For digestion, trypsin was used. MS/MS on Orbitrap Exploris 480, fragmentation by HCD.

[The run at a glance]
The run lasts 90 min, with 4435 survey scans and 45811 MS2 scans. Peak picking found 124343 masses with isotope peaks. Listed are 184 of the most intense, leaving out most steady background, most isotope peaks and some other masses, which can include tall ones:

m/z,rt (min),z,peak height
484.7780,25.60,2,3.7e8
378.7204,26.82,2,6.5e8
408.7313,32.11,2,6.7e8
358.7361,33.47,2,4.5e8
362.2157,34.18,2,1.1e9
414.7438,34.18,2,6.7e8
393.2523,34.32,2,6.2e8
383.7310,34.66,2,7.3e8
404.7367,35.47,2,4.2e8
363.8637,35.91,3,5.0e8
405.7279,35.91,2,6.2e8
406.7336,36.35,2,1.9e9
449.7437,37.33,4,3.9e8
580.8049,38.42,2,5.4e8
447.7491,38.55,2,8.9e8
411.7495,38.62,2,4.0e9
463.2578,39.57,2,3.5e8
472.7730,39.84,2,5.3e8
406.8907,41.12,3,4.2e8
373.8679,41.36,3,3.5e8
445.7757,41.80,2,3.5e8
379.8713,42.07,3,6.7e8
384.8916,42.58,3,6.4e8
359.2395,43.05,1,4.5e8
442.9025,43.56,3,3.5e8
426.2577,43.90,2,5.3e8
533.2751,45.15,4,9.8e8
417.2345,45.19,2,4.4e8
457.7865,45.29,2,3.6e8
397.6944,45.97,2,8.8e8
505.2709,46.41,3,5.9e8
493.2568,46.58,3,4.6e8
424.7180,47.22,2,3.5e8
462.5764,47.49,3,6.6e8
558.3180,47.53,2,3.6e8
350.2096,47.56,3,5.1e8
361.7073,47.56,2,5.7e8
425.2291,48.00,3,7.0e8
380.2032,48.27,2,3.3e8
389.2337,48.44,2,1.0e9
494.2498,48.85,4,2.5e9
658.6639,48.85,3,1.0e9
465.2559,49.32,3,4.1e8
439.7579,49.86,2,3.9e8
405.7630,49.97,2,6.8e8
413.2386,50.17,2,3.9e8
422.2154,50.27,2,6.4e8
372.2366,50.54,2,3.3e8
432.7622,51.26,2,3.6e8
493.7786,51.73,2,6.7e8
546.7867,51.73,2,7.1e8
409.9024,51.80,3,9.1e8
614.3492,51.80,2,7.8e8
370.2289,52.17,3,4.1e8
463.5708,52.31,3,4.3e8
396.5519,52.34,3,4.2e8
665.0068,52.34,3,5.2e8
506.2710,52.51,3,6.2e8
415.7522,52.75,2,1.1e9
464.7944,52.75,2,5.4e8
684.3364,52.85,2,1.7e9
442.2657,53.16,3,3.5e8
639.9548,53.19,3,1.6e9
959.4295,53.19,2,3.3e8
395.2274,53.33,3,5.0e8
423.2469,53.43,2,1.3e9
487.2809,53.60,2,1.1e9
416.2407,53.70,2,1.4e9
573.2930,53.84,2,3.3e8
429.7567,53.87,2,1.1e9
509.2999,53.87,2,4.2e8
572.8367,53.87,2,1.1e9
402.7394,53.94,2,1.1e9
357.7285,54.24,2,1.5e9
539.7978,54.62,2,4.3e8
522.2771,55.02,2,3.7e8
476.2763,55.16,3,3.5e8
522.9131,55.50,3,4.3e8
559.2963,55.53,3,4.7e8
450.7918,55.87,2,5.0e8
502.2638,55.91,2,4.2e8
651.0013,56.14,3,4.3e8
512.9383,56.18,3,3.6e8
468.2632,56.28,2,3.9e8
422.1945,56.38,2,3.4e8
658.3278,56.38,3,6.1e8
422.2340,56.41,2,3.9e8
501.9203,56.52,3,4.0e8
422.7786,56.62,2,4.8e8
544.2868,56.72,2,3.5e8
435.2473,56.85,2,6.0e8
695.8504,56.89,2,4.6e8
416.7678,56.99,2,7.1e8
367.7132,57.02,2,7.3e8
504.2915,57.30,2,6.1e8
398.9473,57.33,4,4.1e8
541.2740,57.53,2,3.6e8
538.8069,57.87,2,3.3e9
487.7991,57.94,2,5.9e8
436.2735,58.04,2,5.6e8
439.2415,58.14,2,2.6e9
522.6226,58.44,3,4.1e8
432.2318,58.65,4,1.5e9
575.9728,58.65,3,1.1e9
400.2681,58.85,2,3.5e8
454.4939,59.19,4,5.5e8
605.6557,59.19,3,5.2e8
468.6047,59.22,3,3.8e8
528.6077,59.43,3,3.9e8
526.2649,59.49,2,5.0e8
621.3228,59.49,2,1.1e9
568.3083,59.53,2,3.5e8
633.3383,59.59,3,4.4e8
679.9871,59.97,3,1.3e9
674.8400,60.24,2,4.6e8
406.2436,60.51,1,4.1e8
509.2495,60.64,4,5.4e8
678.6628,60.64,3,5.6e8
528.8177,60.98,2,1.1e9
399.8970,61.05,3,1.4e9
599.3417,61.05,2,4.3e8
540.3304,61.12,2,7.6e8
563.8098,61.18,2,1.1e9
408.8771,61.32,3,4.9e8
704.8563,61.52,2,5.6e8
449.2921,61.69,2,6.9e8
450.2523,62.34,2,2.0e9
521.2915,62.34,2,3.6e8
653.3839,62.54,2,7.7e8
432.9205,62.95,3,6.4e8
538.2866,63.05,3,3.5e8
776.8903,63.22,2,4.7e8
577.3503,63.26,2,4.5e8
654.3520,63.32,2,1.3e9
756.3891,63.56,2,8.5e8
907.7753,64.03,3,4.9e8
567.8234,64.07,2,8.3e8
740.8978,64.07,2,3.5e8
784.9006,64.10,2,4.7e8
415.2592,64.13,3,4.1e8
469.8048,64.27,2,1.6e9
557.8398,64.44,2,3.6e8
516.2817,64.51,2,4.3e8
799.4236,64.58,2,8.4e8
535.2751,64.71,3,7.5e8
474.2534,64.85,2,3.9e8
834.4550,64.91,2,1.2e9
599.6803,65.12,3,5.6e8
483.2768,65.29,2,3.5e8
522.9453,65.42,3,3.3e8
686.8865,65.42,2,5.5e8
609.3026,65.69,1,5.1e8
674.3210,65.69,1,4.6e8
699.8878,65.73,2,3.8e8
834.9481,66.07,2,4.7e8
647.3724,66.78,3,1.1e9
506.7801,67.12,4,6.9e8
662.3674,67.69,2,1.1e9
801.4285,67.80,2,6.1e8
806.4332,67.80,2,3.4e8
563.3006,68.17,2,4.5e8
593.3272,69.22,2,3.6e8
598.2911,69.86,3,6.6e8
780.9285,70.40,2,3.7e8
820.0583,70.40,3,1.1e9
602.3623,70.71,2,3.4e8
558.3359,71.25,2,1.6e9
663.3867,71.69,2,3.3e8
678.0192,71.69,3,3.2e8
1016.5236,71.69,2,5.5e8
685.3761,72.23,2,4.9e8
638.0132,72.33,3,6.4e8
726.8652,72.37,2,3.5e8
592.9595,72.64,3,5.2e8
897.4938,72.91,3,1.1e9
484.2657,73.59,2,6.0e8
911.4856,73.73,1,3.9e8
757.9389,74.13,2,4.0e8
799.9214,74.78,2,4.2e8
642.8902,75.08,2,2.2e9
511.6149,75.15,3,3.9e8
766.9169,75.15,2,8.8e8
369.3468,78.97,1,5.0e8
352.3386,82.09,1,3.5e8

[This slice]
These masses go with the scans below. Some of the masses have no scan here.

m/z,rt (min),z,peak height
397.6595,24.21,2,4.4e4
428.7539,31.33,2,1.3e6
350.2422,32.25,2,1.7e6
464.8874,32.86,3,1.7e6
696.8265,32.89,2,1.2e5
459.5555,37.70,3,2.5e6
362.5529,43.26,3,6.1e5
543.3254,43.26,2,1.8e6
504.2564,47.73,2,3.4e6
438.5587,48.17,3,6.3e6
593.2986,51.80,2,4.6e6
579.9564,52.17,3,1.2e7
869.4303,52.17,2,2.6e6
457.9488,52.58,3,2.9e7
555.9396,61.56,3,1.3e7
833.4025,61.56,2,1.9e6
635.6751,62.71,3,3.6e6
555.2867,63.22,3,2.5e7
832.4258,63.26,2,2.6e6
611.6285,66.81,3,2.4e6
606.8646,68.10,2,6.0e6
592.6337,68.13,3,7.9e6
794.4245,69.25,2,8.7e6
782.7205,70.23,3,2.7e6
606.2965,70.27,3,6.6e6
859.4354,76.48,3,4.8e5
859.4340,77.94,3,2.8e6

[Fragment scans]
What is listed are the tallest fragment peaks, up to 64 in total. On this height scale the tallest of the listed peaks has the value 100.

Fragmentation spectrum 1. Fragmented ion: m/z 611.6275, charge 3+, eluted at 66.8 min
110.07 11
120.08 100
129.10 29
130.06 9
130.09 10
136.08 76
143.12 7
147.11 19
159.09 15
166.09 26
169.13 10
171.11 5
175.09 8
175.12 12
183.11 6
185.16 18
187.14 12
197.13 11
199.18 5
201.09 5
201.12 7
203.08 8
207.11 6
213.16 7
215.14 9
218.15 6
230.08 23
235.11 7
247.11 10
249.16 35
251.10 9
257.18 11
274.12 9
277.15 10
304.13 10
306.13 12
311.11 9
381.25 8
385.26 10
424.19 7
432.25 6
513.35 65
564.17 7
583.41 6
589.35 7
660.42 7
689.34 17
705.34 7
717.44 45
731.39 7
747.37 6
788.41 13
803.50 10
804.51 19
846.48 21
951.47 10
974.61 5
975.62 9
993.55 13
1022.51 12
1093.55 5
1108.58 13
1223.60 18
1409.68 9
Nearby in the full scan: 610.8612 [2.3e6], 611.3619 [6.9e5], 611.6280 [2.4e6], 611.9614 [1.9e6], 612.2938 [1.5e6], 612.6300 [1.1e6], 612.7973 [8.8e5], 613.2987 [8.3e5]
Peak annotations:
mz,ion
147.11,y1
513.35,y4
257.18,y4^2+
660.42,y5
717.44,y6
846.48,y7
993.55,y8
1108.58,y9
1223.60,y10
1409.68,y11
705.34,y11^2+
277.15,b2
424.19,b3
129.10,y1-H2O
130.09,y1-NH3
249.16,a2
311.11,internal YM[+15.9949]
564.17,internal M[+15.9949]WDD
120.08,imm(F)
136.08,imm(Y)
159.09,imm(W)
Peptide call: IYM[+15.9949]WDDFEGFPLRK [very high]

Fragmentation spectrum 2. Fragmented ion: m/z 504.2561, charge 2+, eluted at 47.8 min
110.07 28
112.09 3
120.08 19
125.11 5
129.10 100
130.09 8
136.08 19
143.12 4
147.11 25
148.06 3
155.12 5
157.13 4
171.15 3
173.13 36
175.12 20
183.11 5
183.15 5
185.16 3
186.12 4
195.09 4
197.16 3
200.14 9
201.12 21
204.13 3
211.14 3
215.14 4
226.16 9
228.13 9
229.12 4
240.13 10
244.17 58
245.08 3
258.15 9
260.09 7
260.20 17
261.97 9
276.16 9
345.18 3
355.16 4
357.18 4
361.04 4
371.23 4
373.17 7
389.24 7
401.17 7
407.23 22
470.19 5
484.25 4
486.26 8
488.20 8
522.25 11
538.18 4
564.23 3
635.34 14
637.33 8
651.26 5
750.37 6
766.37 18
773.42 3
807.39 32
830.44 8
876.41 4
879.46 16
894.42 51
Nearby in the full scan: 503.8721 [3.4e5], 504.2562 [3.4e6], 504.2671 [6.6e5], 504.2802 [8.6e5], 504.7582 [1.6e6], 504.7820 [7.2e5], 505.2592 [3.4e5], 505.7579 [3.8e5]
Peak annotations:
mz,ion
147.11,y1
244.17,y2
407.23,y3
522.25,y4
635.34,y5
750.37,y6
807.39,y7
894.42,y8
201.12,b2
258.15,b3
373.17,b4
486.26,b5
129.10,y1-H2O
130.09,y1-NH3
226.16,y2-H2O
876.41,y8-H2O
183.11,b2-H2O
240.13,b3-H2O
355.16,b4-H2O
173.13,a2
345.18,a4
229.12,internal DI
260.09,internal SGD
401.17,internal GDID
136.08,imm(Y)
Peptide call: LSGDIDYPK [very high]

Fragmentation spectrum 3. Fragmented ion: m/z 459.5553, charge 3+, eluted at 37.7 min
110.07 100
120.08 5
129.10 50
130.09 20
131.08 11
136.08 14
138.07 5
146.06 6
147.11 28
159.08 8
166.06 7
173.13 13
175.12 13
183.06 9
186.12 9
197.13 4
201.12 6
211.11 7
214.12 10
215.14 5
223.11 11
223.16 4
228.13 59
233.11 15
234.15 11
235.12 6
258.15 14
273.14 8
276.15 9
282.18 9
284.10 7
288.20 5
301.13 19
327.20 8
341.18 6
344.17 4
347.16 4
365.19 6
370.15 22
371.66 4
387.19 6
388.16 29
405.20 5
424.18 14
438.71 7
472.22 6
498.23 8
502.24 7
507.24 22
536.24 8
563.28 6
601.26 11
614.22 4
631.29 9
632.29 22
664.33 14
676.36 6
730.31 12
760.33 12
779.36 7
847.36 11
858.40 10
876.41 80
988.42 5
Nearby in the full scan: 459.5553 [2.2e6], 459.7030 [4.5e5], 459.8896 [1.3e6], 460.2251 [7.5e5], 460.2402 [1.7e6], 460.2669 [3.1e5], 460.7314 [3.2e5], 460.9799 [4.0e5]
Peak annotations:
mz,ion
147.11,y1
276.15,y2
405.20,y3
536.24,y4
664.33,y5
779.36,y6
876.41,y7
438.71,y7^2+
507.24,y8^2+
632.29,y10^2+
201.12,b2
129.10,y1-H2O
130.09,y1-NH3
258.15,y2-H2O
387.19,y3-H2O
858.40,y7-H2O
498.23,y8-H2O^2+
173.13,a2
235.12,internal HP
273.14,internal YH-CO
301.13,internal YH
341.18,internal PDK
370.15,internal SYH-H2O
388.16,internal SYH
472.22,internal PDKM
601.26,internal PDKME
730.31,internal PDKMEE
110.07,imm(H)
136.08,imm(Y)
Peptide call: LSYHPDKMEEK [very high]

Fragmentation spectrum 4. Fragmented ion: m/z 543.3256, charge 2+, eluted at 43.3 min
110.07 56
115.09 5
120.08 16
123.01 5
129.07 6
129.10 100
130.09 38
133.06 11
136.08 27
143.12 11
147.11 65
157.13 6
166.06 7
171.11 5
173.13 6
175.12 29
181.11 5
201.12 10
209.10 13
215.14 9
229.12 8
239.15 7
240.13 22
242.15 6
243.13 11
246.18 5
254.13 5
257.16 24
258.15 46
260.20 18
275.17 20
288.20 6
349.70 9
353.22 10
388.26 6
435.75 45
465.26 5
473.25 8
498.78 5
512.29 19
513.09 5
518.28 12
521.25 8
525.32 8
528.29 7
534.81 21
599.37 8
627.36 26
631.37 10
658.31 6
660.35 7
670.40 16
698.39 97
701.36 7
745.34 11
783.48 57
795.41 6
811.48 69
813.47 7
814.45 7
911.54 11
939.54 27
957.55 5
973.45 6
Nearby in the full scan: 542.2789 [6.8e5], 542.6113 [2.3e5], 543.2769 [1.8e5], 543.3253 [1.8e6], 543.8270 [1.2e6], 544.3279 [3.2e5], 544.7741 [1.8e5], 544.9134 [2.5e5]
Peak annotations:
mz,ion
147.11,y1
275.17,y2
388.26,y3
528.29,b5
627.36,b6
698.39,b7
349.70,b7^2+
811.48,b8
939.54,b9
129.10,y1-H2O
130.09,y1-NH3
257.16,y2-H2O
258.15,y2-NH3
254.13,b2-NH3
599.37,a6
670.40,a7
783.48,a8
911.54,a9
534.81,precursor-NH3^2+
Peptide call: NRGLSVAIQK [very high]

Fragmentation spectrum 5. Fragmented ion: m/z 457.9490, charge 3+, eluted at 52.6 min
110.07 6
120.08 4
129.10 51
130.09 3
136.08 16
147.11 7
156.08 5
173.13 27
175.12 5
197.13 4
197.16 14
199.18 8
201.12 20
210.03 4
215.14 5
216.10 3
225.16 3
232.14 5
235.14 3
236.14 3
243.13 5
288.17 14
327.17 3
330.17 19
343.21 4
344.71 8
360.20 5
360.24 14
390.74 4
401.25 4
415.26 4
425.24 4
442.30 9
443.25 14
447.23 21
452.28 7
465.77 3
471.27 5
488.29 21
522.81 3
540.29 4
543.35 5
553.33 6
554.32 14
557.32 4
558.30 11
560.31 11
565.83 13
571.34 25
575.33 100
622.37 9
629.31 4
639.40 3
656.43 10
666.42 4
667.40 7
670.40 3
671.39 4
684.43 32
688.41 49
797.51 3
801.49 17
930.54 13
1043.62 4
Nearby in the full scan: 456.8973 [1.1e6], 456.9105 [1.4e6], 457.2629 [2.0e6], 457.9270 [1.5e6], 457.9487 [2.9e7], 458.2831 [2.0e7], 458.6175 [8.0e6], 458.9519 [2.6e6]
Peak annotations:
mz,ion
147.11,y1
360.24,y3
488.29,y4
575.33,y5
288.17,y5^2+
688.41,y6
344.71,y6^2+
801.49,y7
401.25,y7^2+
930.54,y8
465.77,y8^2+
1043.62,y9
565.83,y10^2+
622.37,y11^2+
442.30,b4
571.34,b5
684.43,b6
797.51,b7
129.10,y1-H2O
130.09,y1-NH3
343.21,y3-NH3
471.27,y4-NH3
236.14,y4-NH3^2+
558.30,y5-NH3
670.40,y6-H2O
671.39,y6-NH3
225.16,b2-NH3
553.33,b5-H2O
554.32,b5-NH3
666.42,b6-H2O
667.40,b6-NH3
543.35,a5
656.43,a6
452.28,precursor-NH3^3+
173.13,internal IS-CO
201.12,internal IS
215.14,internal LE-CO
216.10,internal SQ
243.13,internal LE
330.17,internal SLE
443.25,internal ISLE
Peptide call: KISLEILSQGRK [moderate]; KISLELLSQGRK [very low]

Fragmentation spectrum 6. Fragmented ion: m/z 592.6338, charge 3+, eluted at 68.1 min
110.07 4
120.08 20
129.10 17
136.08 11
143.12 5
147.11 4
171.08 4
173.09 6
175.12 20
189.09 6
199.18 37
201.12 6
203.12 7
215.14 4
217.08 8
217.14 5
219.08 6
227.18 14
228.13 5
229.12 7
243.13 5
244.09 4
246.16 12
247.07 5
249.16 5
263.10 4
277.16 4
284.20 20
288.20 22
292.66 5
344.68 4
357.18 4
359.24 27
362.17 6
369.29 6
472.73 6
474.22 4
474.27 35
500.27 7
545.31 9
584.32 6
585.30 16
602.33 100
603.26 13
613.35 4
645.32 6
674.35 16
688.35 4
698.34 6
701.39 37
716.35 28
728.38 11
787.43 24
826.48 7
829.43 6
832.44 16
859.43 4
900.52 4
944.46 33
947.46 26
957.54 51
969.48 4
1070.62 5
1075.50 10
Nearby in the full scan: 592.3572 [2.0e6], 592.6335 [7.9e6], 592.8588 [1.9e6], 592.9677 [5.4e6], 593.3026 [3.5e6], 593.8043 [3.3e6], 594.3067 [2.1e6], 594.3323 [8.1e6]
Peak annotations:
mz,ion
175.12,y1
246.16,y2
359.24,y3
474.27,y4
602.33,y5
701.39,y6
832.44,y7
947.46,y8
217.08,b2
173.09,b3^2+
474.22,b4
603.26,b5
716.35,b6
829.43,b7
944.46,b8
472.73,b8^2+
1075.50,b9
584.32,y5-H2O
585.30,y5-NH3
292.66,y5-H2O^2+
698.34,b6-H2O
189.09,a2
688.35,a6
199.18,internal LL-CO
201.12,internal LD-CO
215.14,internal EL-CO
219.08,internal DM-CO
227.18,internal LL
228.13,internal VQ
229.12,internal LD
243.13,internal EL
244.09,internal QD
247.07,internal DM
357.18,internal QDI
500.27,internal KEEL
Peptide call: SEKEELLDMVQDIAR [very high]

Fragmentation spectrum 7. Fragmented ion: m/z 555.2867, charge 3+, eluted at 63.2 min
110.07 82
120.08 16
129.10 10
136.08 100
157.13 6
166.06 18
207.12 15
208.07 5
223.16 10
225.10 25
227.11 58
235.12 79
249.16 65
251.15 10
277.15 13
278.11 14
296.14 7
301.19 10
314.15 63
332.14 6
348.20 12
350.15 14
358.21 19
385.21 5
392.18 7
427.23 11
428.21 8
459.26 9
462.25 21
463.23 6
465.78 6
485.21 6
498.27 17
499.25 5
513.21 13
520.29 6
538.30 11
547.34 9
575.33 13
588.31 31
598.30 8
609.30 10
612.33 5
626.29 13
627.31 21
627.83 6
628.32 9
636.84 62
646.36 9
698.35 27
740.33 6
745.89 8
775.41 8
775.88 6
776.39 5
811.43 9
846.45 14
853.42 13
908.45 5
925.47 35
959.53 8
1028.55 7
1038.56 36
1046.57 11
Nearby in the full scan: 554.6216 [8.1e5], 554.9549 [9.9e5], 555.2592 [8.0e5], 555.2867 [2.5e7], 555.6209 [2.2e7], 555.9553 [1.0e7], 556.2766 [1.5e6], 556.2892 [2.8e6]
Peak annotations:
mz,ion
227.11,y2
314.15,y3
427.23,y4
498.27,y5
627.31,y6
698.35,y7
811.43,y8
925.47,y9
1038.56,y10
588.31,y11^2+
636.84,y12^2+
775.88,y14^2+
277.15,b2
392.18,b3
626.29,b5
853.42,b7
296.14,y3-H2O
609.30,y6-H2O
908.45,y9-NH3
627.83,y12-H2O^2+
628.32,y12-NH3^2+
249.16,a2
598.30,a5
207.12,internal PH-CO
223.16,internal HI-CO
225.10,internal SH
235.12,internal PH
251.15,internal HI
348.20,internal PHI
350.15,internal DPH
385.21,internal IAEA
428.21,internal NIAE
462.25,internal PHIN
463.23,internal DPHI
513.21,internal YDPH
575.33,internal PHINI
646.36,internal PHINIA
110.07,imm(H)
136.08,imm(Y)
Peptide call: IYDPHINIAEAISHA [very high]

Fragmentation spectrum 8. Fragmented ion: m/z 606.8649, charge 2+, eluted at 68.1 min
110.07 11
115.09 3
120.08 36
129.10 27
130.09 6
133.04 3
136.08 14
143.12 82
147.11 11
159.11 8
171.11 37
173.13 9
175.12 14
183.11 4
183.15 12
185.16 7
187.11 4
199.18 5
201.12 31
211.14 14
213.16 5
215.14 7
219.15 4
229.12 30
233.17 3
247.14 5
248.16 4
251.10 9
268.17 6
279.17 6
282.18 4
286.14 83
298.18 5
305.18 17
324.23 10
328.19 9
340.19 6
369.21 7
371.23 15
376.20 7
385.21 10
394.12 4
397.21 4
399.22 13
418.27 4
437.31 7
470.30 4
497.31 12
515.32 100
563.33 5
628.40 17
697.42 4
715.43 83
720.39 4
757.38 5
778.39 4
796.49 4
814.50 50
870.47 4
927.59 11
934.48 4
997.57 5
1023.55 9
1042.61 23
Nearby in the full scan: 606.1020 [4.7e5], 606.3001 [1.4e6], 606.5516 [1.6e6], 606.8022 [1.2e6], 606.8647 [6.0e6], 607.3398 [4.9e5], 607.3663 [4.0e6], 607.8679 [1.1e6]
Peak annotations:
mz,ion
147.11,y1
248.16,y2
305.18,y3
418.27,y4
515.32,y5
628.40,y6
715.43,y7
814.50,y8
927.59,y9
1042.61,y10
171.11,b2
286.14,b3
399.22,b4
129.10,y1-H2O
130.09,y1-NH3
497.31,y5-H2O
697.42,y7-H2O
796.49,y8-H2O
143.12,a2
371.23,a4
159.11,internal VS-CO
173.13,internal SL-CO
183.11,internal SL-H2O
183.15,internal LP-CO
185.16,internal LV-CO
187.11,internal VS
201.12,internal SL
211.14,internal LP
213.16,internal LV
229.12,internal ID
268.17,internal PLG
298.18,internal SLP
324.23,internal LPL
328.19,internal DLV
369.21,internal PLGT
Peptide call: GIDLVSLPLGTK [very high]

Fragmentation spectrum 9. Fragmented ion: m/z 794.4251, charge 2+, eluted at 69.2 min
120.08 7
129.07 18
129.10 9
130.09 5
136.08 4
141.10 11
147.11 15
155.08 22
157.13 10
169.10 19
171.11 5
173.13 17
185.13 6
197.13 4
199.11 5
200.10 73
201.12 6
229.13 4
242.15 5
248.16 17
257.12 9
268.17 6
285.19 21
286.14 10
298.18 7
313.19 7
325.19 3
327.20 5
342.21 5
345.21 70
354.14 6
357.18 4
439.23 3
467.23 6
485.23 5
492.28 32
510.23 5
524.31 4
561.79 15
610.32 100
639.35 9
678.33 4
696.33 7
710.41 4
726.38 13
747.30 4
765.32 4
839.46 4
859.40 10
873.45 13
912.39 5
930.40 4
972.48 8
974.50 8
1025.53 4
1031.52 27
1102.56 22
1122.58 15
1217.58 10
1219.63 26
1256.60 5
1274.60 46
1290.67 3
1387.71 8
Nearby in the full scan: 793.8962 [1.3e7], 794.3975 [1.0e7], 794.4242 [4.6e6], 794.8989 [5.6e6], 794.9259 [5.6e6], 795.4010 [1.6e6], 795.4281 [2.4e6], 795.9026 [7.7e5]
Peak annotations:
mz,ion
147.11,y1
248.16,y2
524.31,y4
710.41,y6
839.46,y7
1025.53,y8
1122.58,y9
561.79,y9^2+
1219.63,y10
610.32,y10^2+
1290.67,y11
201.12,b2
298.18,b3
129.10,y1-H2O
130.09,y1-NH3
173.13,a2
510.23,internal PPWE
678.33,internal PAPPWE
696.33,internal PPWESV
136.08,imm(Y)
Peptide call: SLPAPPWESVYLTK [very high]

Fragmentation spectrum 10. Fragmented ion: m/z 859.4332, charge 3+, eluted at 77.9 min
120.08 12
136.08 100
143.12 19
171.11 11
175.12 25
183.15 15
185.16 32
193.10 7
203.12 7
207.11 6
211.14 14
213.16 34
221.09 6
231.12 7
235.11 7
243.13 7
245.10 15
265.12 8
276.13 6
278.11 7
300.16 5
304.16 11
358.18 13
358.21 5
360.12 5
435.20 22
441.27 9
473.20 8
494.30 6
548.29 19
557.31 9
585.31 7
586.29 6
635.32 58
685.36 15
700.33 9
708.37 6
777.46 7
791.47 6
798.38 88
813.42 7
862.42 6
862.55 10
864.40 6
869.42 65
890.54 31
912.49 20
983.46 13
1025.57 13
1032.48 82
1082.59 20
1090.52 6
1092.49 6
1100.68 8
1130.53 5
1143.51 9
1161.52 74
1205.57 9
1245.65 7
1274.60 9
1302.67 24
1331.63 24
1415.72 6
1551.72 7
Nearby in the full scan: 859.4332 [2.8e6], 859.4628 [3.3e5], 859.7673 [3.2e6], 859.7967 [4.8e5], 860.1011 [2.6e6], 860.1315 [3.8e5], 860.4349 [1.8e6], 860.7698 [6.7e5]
Peak annotations:
mz,ion
175.12,y1
304.16,y2
435.20,y3
548.29,y4
635.32,y5
798.38,y6
869.42,y7
1032.48,y8
1161.52,y9
1274.60,y10
1331.63,y11
1551.72,y13
213.16,b2
441.27,b4
685.36,b6
912.49,b9
1025.57,b10
1082.59,b11
1245.65,b12
1302.67,b13
1143.51,y9-H2O
185.16,a2
143.12,internal IG-CO
171.11,internal IG
193.10,internal GY-CO
207.11,internal YA-CO
221.09,internal GY
235.11,internal YA
243.13,internal IE
245.10,internal PM[+15.9949]
278.11,internal GYG
300.16,internal GIE
358.18,internal PM[+15.9949]I
360.12,internal DPM[+15.9949]
473.20,internal IDPM[+15.9949]
585.31,internal PM[+15.9949]IGGL
136.08,imm(Y)
Peptide call: IVIDPM[+15.9949]IGGLGYGIEYAYSIMER [very high]

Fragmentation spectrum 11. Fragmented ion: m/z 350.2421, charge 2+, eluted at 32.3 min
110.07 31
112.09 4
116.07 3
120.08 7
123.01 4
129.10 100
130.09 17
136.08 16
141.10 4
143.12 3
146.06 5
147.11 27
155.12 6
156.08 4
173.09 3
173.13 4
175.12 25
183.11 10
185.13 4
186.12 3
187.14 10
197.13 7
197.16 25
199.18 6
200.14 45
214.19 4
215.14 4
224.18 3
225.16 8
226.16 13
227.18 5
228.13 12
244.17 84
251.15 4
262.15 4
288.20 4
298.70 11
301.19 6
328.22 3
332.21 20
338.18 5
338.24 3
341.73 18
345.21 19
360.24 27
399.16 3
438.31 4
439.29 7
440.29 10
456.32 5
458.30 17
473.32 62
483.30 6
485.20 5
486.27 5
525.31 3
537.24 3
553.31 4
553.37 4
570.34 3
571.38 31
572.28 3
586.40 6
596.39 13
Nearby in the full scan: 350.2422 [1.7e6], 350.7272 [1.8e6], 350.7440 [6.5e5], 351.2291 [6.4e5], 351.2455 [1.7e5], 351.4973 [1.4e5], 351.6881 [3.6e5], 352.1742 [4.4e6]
Peak annotations:
mz,ion
147.11,y1
228.13,b3
440.29,b5
553.37,b6
129.10,y1-H2O
130.09,y1-NH3
143.12,a2
200.14,a3
341.73,precursor-NH3^2+
Peptide call: LGGLVLK [moderate]

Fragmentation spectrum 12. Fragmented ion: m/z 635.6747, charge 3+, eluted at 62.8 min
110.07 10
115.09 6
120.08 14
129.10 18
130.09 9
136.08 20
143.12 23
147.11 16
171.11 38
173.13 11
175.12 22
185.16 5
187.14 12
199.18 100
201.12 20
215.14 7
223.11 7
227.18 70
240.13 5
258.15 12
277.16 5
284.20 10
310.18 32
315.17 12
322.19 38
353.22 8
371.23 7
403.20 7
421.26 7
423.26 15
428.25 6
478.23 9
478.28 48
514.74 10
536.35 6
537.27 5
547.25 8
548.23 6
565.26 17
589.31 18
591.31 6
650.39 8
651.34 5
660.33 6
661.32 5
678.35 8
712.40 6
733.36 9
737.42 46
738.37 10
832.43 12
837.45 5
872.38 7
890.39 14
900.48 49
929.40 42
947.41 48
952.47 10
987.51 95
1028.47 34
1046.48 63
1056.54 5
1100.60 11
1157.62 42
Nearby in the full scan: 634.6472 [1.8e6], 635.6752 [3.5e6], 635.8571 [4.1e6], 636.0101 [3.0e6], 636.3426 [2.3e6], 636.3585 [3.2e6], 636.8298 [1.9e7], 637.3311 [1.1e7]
Peak annotations:
mz,ion
175.12,y1
738.37,y6
837.45,y7
952.47,y8
712.40,b8
115.09,a2
120.08,imm(F)
Peptide call: AAGKLPSSLQDVSFDLTR [high]
Further peaks fit a co-eluting peptide: LGLSYSNLIYK (2+), giving y1 147.11, b2 171.11, b3 284.20, y2 310.18, b4 371.23, y3 423.26, y4 536.35, y6 737.42, y7 900.48, y8 987.51, y9 1100.60, y10 1157.62

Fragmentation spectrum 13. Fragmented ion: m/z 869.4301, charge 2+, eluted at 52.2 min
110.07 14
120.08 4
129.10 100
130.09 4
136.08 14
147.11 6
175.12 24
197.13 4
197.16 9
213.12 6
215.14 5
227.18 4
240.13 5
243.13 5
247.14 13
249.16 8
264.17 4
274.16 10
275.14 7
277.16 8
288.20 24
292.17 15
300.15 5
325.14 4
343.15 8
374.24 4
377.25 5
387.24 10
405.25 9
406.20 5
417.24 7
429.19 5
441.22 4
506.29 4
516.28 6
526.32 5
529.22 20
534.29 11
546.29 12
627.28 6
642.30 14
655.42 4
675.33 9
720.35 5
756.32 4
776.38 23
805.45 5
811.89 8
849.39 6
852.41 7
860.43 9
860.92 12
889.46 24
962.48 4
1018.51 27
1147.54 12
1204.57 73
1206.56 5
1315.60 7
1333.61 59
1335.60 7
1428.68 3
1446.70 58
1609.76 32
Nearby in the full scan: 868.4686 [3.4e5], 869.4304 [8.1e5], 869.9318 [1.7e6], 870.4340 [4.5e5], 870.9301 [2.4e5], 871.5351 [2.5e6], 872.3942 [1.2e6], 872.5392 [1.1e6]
Peak annotations:
mz,ion
175.12,y1
288.20,y2
417.24,y3
546.29,y4
675.33,y5
776.38,y6
889.46,y7
1018.51,y8
1147.54,y9
1204.57,y10
1333.61,y11
1446.70,y12
1609.76,y13
292.17,b2
405.25,b3
534.29,b4
849.39,b7
962.48,b8
1315.60,y11-H2O
1428.68,y12-H2O
274.16,b2-H2O
275.14,b2-NH3
387.24,b3-H2O
516.28,b4-H2O
264.17,a2
377.25,a3
506.29,a4
860.43,precursor-H2O^2+
860.92,precursor-NH3^2+
197.13,internal LT-H2O
215.14,internal LT
243.13,internal LE
249.16,internal YL-CO
277.16,internal YL
300.15,internal LEG
406.20,internal YLE
429.19,internal LEGE
136.08,imm(Y)
Peptide call: KYLEGEELTEEEIR [very high]

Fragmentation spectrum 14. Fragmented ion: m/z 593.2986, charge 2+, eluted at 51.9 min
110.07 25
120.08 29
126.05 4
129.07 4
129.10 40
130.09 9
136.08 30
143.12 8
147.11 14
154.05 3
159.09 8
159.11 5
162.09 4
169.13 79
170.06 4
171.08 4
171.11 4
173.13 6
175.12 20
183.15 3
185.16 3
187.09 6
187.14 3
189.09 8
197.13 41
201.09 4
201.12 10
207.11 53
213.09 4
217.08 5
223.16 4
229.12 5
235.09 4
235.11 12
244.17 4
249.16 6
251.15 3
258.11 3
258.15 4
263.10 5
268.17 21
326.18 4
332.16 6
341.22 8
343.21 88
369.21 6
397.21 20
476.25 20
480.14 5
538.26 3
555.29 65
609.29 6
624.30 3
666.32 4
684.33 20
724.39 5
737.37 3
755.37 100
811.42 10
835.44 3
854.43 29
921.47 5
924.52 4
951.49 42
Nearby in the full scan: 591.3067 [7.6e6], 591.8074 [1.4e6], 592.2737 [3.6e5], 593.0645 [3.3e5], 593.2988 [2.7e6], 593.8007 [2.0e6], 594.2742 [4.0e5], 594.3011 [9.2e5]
Peak annotations:
mz,ion
175.12,y1
343.21,y3
555.29,y5
684.33,y6
755.37,y7
854.43,y8
951.49,y9
476.25,y9^2+
235.11,b2
332.16,b3
326.18,y3-NH3
538.26,y5-NH3
666.32,y6-H2O
207.11,a2
143.12,internal VA-CO
169.13,internal PV-CO
171.11,internal VA
197.13,internal PV
201.09,internal AE
213.09,internal PD
268.17,internal PVA
397.21,internal PVAE
609.29,internal PVAEPD
120.08,imm(F)
Peptide call: SFPVAEPDPAR [very high]

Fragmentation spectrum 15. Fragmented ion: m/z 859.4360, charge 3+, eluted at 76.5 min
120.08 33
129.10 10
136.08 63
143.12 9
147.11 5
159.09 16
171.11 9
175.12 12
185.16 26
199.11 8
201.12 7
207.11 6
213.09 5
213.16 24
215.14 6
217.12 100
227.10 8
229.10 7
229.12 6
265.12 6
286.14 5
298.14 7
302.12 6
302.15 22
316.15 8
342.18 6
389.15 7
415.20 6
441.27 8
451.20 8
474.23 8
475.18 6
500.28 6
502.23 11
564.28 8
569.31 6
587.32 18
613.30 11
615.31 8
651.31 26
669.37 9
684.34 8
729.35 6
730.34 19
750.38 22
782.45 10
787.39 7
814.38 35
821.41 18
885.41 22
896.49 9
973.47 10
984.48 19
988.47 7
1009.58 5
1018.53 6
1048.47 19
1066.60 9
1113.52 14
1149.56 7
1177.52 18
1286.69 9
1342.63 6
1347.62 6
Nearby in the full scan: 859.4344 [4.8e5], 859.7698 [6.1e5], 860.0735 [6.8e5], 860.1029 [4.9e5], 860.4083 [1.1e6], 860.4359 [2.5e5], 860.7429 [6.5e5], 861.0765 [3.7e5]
Same precursor as scan 10. A modification may sit on another residue here, which would move the fragments between the two sites. Recurring here: scan 10's b2, b4 and y1.
Peak annotations:
mz,ion
175.12,y1
451.20,y3
564.28,y4
651.31,y5
814.38,y6
885.41,y7
1048.47,y8
1177.52,y9
1347.62,y11
213.16,b2
441.27,b4
669.37,b6
782.45,b7
896.49,b9
1009.58,b10
1066.60,b11
1286.69,b13
500.28,y4-CH4SO
587.32,y5-CH4SO
750.38,y6-CH4SO
821.41,y7-CH4SO
984.48,y8-CH4SO
1113.52,y9-CH4SO
185.16,a2
342.18,internal PMI
569.31,internal PMIGGL
136.08,imm(Y)
Peptide call: IVIDPMIGGLGYGIEYAYSIM[+15.9949]ER [high]

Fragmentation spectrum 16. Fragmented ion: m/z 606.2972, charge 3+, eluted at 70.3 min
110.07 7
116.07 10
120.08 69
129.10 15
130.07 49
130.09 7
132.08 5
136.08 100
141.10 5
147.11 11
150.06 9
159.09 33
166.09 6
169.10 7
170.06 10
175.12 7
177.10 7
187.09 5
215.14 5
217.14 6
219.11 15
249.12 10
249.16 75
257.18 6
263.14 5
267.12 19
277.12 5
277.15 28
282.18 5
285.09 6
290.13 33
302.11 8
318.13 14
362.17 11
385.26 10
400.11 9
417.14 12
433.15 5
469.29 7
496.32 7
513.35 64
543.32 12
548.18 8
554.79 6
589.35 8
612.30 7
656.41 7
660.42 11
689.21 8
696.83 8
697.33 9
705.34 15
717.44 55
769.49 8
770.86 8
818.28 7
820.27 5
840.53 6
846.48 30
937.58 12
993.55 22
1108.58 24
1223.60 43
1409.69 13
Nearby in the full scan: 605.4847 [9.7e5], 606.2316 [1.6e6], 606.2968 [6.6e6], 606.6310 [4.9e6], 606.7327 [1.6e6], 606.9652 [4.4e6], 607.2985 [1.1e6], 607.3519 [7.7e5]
Relative to scan 1, the neutral mass is about 15.99 Da lighter. The peaks in common include that scan's y5, y6, y7, y8, y9, y10, y11 and y11^2+.
Peak annotations:
mz,ion
147.11,y1
513.35,y4
257.18,y4^2+
660.42,y5
717.44,y6
846.48,y7
993.55,y8
1108.58,y9
554.79,y9^2+
1223.60,y10
612.30,y10^2+
1409.69,y11
705.34,y11^2+
770.86,y12^2+
277.15,b2
129.10,y1-H2O
130.09,y1-NH3
496.32,y4-NH3
696.83,y11-NH3^2+
249.16,a2
249.12,internal FE-CO
277.12,internal FE
290.13,internal MW-CO
302.11,internal WD
318.13,internal MW
417.14,internal WDD
433.15,internal MWD
548.18,internal MWDD
120.08,imm(F)
136.08,imm(Y)
159.09,imm(W)
697.33,y11-NH3^2+ 13C
Peptide call: IYMWDDFEGFPLRK [very high]

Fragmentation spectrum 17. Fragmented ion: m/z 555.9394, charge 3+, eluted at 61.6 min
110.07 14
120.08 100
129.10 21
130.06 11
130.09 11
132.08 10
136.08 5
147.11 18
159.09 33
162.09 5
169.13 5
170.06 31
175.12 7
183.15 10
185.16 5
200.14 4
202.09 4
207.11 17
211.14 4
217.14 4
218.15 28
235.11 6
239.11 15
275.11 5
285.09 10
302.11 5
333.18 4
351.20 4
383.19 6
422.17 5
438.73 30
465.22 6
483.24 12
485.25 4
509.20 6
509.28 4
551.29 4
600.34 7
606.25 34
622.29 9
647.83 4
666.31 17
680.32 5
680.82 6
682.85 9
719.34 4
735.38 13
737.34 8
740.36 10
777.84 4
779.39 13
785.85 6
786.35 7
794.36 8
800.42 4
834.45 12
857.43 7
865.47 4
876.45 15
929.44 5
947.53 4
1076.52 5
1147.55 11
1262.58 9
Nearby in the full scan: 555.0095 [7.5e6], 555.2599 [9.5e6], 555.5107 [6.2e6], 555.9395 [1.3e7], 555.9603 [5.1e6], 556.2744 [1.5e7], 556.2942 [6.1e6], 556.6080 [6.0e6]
Peak annotations:
mz,ion
147.11,y1
218.15,y2
333.18,y3
600.34,y6
509.28,y9^2+
682.85,y12^2+
740.36,y13^2+
302.11,b2
129.10,y1-H2O
130.09,y1-NH3
200.14,y2-H2O
383.19,internal PGLD
120.08,imm(F)
159.09,imm(W)
Peptide call: WDAFENRFPGLDAK [very high]
Further peaks fit a co-eluting peptide: FSPLDEAFGK (2+), giving b2 235.11, y3 351.20, y6 666.31, y7 779.39, y8 876.45

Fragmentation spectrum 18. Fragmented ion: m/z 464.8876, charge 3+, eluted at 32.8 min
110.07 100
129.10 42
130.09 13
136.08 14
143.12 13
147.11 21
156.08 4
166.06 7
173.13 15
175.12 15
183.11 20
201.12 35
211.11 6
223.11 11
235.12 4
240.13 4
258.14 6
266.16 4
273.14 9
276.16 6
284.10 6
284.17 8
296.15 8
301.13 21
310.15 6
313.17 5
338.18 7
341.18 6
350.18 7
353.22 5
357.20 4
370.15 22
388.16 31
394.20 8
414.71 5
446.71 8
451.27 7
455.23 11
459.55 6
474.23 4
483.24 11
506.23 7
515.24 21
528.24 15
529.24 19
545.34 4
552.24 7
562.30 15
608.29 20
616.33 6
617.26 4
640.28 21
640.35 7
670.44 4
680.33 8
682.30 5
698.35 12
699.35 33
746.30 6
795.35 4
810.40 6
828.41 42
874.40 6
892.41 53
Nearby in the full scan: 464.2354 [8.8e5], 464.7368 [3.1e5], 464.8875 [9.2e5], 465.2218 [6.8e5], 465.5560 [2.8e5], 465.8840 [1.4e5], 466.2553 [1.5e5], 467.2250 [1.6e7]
Relative to scan 3, the neutral mass is about 16.00 Da heavier. Shared peaks include scan 3's b2, y1 and y2. Shifted by that mass, divided by the ion's charge: that scan's y4 to 552.24, y5 to 680.33, y6 to 795.35, y7 to 892.41, y7^2+ to 446.71.
Peak annotations:
mz,ion
147.11,y1
276.16,y2
552.24,y4
680.33,y5
795.35,y6
892.41,y7
446.71,y7^2+
515.24,y8^2+
640.28,y10^2+
201.12,b2
129.10,y1-H2O
130.09,y1-NH3
258.14,y2-H2O
616.33,y5-CH4SO
828.41,y7-CH4SO
874.40,y7-H2O
414.71,y7-CH4SO^2+
506.23,y8-H2O^2+
608.29,y10-CH4SO^2+
183.11,b2-H2O
483.24,b4-H2O
173.13,a2
235.12,internal HP
273.14,internal YH-CO
301.13,internal YH
341.18,internal PDK
370.15,internal SYH-H2O
388.16,internal SYH
617.26,internal PDKM[+15.9949]E
746.30,internal PDKM[+15.9949]EE
110.07,imm(H)
136.08,imm(Y)
Peptide call: LSYHPDKM[+15.9949]EEK [very high]

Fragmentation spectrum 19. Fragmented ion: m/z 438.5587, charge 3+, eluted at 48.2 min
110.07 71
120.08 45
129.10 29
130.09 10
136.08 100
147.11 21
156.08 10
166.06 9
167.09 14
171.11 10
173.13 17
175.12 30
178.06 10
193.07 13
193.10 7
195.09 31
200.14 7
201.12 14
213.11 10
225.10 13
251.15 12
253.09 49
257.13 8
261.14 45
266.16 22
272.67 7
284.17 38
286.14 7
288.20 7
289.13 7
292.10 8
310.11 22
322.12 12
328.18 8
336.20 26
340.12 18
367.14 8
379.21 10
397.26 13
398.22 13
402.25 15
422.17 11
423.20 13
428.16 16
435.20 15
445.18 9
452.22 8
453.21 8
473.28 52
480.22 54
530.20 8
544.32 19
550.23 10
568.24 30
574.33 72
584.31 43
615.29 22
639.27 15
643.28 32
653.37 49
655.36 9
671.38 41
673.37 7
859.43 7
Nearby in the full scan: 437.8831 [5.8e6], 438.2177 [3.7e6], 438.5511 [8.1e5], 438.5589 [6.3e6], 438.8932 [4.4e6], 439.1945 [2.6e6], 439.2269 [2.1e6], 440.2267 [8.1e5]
Peak annotations:
mz,ion
175.12,y1
288.20,y2
402.25,y3
473.28,y4
574.33,y5
671.38,y6
336.20,y6^2+
195.09,b2
310.11,b3
423.20,b4
480.22,b5
643.28,b6
653.37,y6-H2O
292.10,b3-H2O
167.09,a2
452.22,a5
615.29,a6
171.11,internal LG
225.10,internal HD-CO
253.09,internal HD
286.14,internal DLG
110.07,imm(H)
136.08,imm(Y)
Peptide call: GHDLGYPTANLR [very high]

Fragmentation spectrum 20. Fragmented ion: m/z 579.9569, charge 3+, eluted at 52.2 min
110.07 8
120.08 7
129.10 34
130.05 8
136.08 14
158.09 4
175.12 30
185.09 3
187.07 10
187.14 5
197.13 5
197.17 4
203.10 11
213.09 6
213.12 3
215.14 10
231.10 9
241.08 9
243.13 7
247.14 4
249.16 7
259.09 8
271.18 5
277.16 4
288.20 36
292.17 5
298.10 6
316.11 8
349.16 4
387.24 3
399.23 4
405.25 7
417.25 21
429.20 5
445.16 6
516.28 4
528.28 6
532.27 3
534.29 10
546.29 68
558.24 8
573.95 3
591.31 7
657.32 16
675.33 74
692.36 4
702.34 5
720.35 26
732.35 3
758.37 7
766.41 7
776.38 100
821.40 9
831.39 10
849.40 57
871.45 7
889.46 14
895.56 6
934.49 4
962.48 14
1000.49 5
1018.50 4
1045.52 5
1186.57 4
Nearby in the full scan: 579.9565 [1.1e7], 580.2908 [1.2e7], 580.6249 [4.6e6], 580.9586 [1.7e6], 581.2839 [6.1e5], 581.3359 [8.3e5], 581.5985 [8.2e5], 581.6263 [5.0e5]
Same neutral mass as scan 13, in a different charge state and at about the same time. Shared peaks include scan 13's y1, y2, y3, y4, y5, y6, y7 and y8.
Peak annotations:
mz,ion
175.12,y1
288.20,y2
417.25,y3
546.29,y4
675.33,y5
776.38,y6
889.46,y7
1018.50,y8
292.17,b2
405.25,b3
534.29,b4
591.31,b5
720.35,b6
849.40,b7
962.48,b8
532.27,b9^2+
158.09,y1-NH3
271.18,y2-NH3
399.23,y3-H2O
528.28,y4-H2O
657.32,y5-H2O
758.37,y6-H2O
871.45,y7-H2O
1000.49,y8-H2O
1186.57,y10-H2O
387.24,b3-H2O
516.28,b4-H2O
702.34,b6-H2O
831.39,b7-H2O
1045.52,b9-H2O
692.36,a6
821.40,a7
934.49,a8
573.95,precursor-H2O^3+
187.07,internal EG
187.14,internal LT-CO
197.13,internal LT-H2O
203.10,internal TE-CO
213.09,internal TE-H2O
215.14,internal LT
231.10,internal TE
241.08,internal EE-H2O
243.13,internal LE
249.16,internal YL-CO
259.09,internal EE
277.16,internal YL
298.10,internal EGE-H2O
316.11,internal EGE
429.20,internal LEGE
445.16,internal EGEE
136.08,imm(Y)
Peptide call: KYLEGEELTEEEIR [very high]

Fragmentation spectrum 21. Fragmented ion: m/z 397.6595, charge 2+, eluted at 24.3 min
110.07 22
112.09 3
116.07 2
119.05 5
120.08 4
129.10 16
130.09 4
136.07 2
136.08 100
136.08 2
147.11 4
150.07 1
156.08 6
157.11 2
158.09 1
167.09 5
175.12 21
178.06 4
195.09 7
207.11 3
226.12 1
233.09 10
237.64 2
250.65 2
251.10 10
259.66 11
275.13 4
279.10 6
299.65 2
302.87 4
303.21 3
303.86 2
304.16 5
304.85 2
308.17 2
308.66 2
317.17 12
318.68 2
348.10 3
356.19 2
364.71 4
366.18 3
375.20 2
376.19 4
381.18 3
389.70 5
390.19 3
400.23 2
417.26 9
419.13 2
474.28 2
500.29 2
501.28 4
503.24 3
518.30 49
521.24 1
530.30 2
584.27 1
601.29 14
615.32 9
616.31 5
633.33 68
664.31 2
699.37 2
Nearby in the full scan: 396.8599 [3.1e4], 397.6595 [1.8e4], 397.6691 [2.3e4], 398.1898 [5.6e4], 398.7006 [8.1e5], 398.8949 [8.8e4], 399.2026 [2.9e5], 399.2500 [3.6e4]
Peak annotations: none
Peptide call: no reliable match

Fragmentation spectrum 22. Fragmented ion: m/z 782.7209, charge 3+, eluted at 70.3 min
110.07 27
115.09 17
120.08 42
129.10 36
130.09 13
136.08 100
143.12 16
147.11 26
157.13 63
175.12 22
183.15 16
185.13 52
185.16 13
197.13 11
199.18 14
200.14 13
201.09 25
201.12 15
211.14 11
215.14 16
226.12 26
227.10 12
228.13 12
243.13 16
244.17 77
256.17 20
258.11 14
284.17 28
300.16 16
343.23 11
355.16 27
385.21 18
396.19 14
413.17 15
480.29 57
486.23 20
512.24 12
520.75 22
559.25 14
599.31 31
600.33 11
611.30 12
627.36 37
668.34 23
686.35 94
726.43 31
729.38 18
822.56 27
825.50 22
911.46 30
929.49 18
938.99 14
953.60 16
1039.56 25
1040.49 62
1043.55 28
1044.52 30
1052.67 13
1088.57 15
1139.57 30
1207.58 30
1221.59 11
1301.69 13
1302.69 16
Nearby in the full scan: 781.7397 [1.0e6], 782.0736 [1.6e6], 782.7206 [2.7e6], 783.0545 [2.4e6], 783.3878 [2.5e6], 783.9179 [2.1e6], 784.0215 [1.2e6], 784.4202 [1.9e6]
Peak annotations:
mz,ion
147.11,y1
244.17,y2
343.23,y3
600.33,y5
729.38,y6
929.49,y8
1044.52,y9
1207.58,y10
486.23,b4
599.31,b5
686.35,b6
911.46,b8
1040.49,b9
520.75,b9^2+
1139.57,b10
129.10,y1-H2O
130.09,y1-NH3
668.34,b6-H2O
512.24,b9-NH3^2+
197.13,internal VP
201.12,internal IS
215.14,internal LE-CO
226.12,internal PQ
243.13,internal LE
258.11,internal QE
355.16,internal PQE
136.08,imm(Y)
Peptide call: DRVDISPQEVYDSLEQEVPK [very high]

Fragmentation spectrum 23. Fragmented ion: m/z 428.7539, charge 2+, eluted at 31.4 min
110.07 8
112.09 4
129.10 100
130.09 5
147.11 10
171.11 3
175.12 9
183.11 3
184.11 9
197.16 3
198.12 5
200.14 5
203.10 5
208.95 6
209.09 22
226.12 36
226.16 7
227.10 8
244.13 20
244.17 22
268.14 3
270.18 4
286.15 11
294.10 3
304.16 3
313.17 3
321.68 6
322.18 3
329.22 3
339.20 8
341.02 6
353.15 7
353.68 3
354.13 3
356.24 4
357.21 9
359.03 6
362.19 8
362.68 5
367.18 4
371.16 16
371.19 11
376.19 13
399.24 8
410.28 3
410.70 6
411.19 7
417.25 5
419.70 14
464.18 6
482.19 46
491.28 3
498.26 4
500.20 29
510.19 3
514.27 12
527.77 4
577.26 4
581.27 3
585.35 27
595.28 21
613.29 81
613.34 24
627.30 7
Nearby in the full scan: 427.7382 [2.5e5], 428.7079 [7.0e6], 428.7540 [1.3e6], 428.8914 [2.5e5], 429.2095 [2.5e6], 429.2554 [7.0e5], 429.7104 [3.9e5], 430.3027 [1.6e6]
Peak annotations: none
Peptide call: unassigned

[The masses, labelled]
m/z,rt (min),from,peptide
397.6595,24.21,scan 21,unlabelled
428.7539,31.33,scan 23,unlabelled
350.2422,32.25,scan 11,LGGLVLK (uncertain)
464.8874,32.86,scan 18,LSYHPDKM[+15.9949]EEK
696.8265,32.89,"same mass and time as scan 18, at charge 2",LSYHPDKM[+15.9949]EEK
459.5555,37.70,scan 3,LSYHPDKMEEK
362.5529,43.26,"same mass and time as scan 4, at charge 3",NRGLSVAIQK
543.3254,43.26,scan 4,NRGLSVAIQK
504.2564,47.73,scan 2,LSGDIDYPK
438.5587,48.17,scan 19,GHDLGYPTANLR
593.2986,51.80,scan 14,SFPVAEPDPAR
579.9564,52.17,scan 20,KYLEGEELTEEEIR
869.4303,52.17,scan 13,KYLEGEELTEEEIR
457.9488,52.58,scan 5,KISLEILSQGRK (I or L uncertain)
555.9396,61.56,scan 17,WDAFENRFPGLDAK
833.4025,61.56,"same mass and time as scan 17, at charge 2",WDAFENRFPGLDAK
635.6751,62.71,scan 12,AAGKLPSSLQDVSFDLTR
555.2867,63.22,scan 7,IYDPHINIAEAISHA
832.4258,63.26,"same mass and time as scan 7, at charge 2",IYDPHINIAEAISHA
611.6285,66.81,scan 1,IYM[+15.9949]WDDFEGFPLRK
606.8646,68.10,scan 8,GIDLVSLPLGTK
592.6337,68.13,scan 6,SEKEELLDMVQDIAR
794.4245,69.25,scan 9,SLPAPPWESVYLTK
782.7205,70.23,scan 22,DRVDISPQEVYDSLEQEVPK
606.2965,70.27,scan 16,IYMWDDFEGFPLRK
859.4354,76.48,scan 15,IVIDPMIGGLGYGIEYAYSIM[+15.9949]ER
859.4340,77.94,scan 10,IVIDPM[+15.9949]IGGLGYGIEYAYSIMER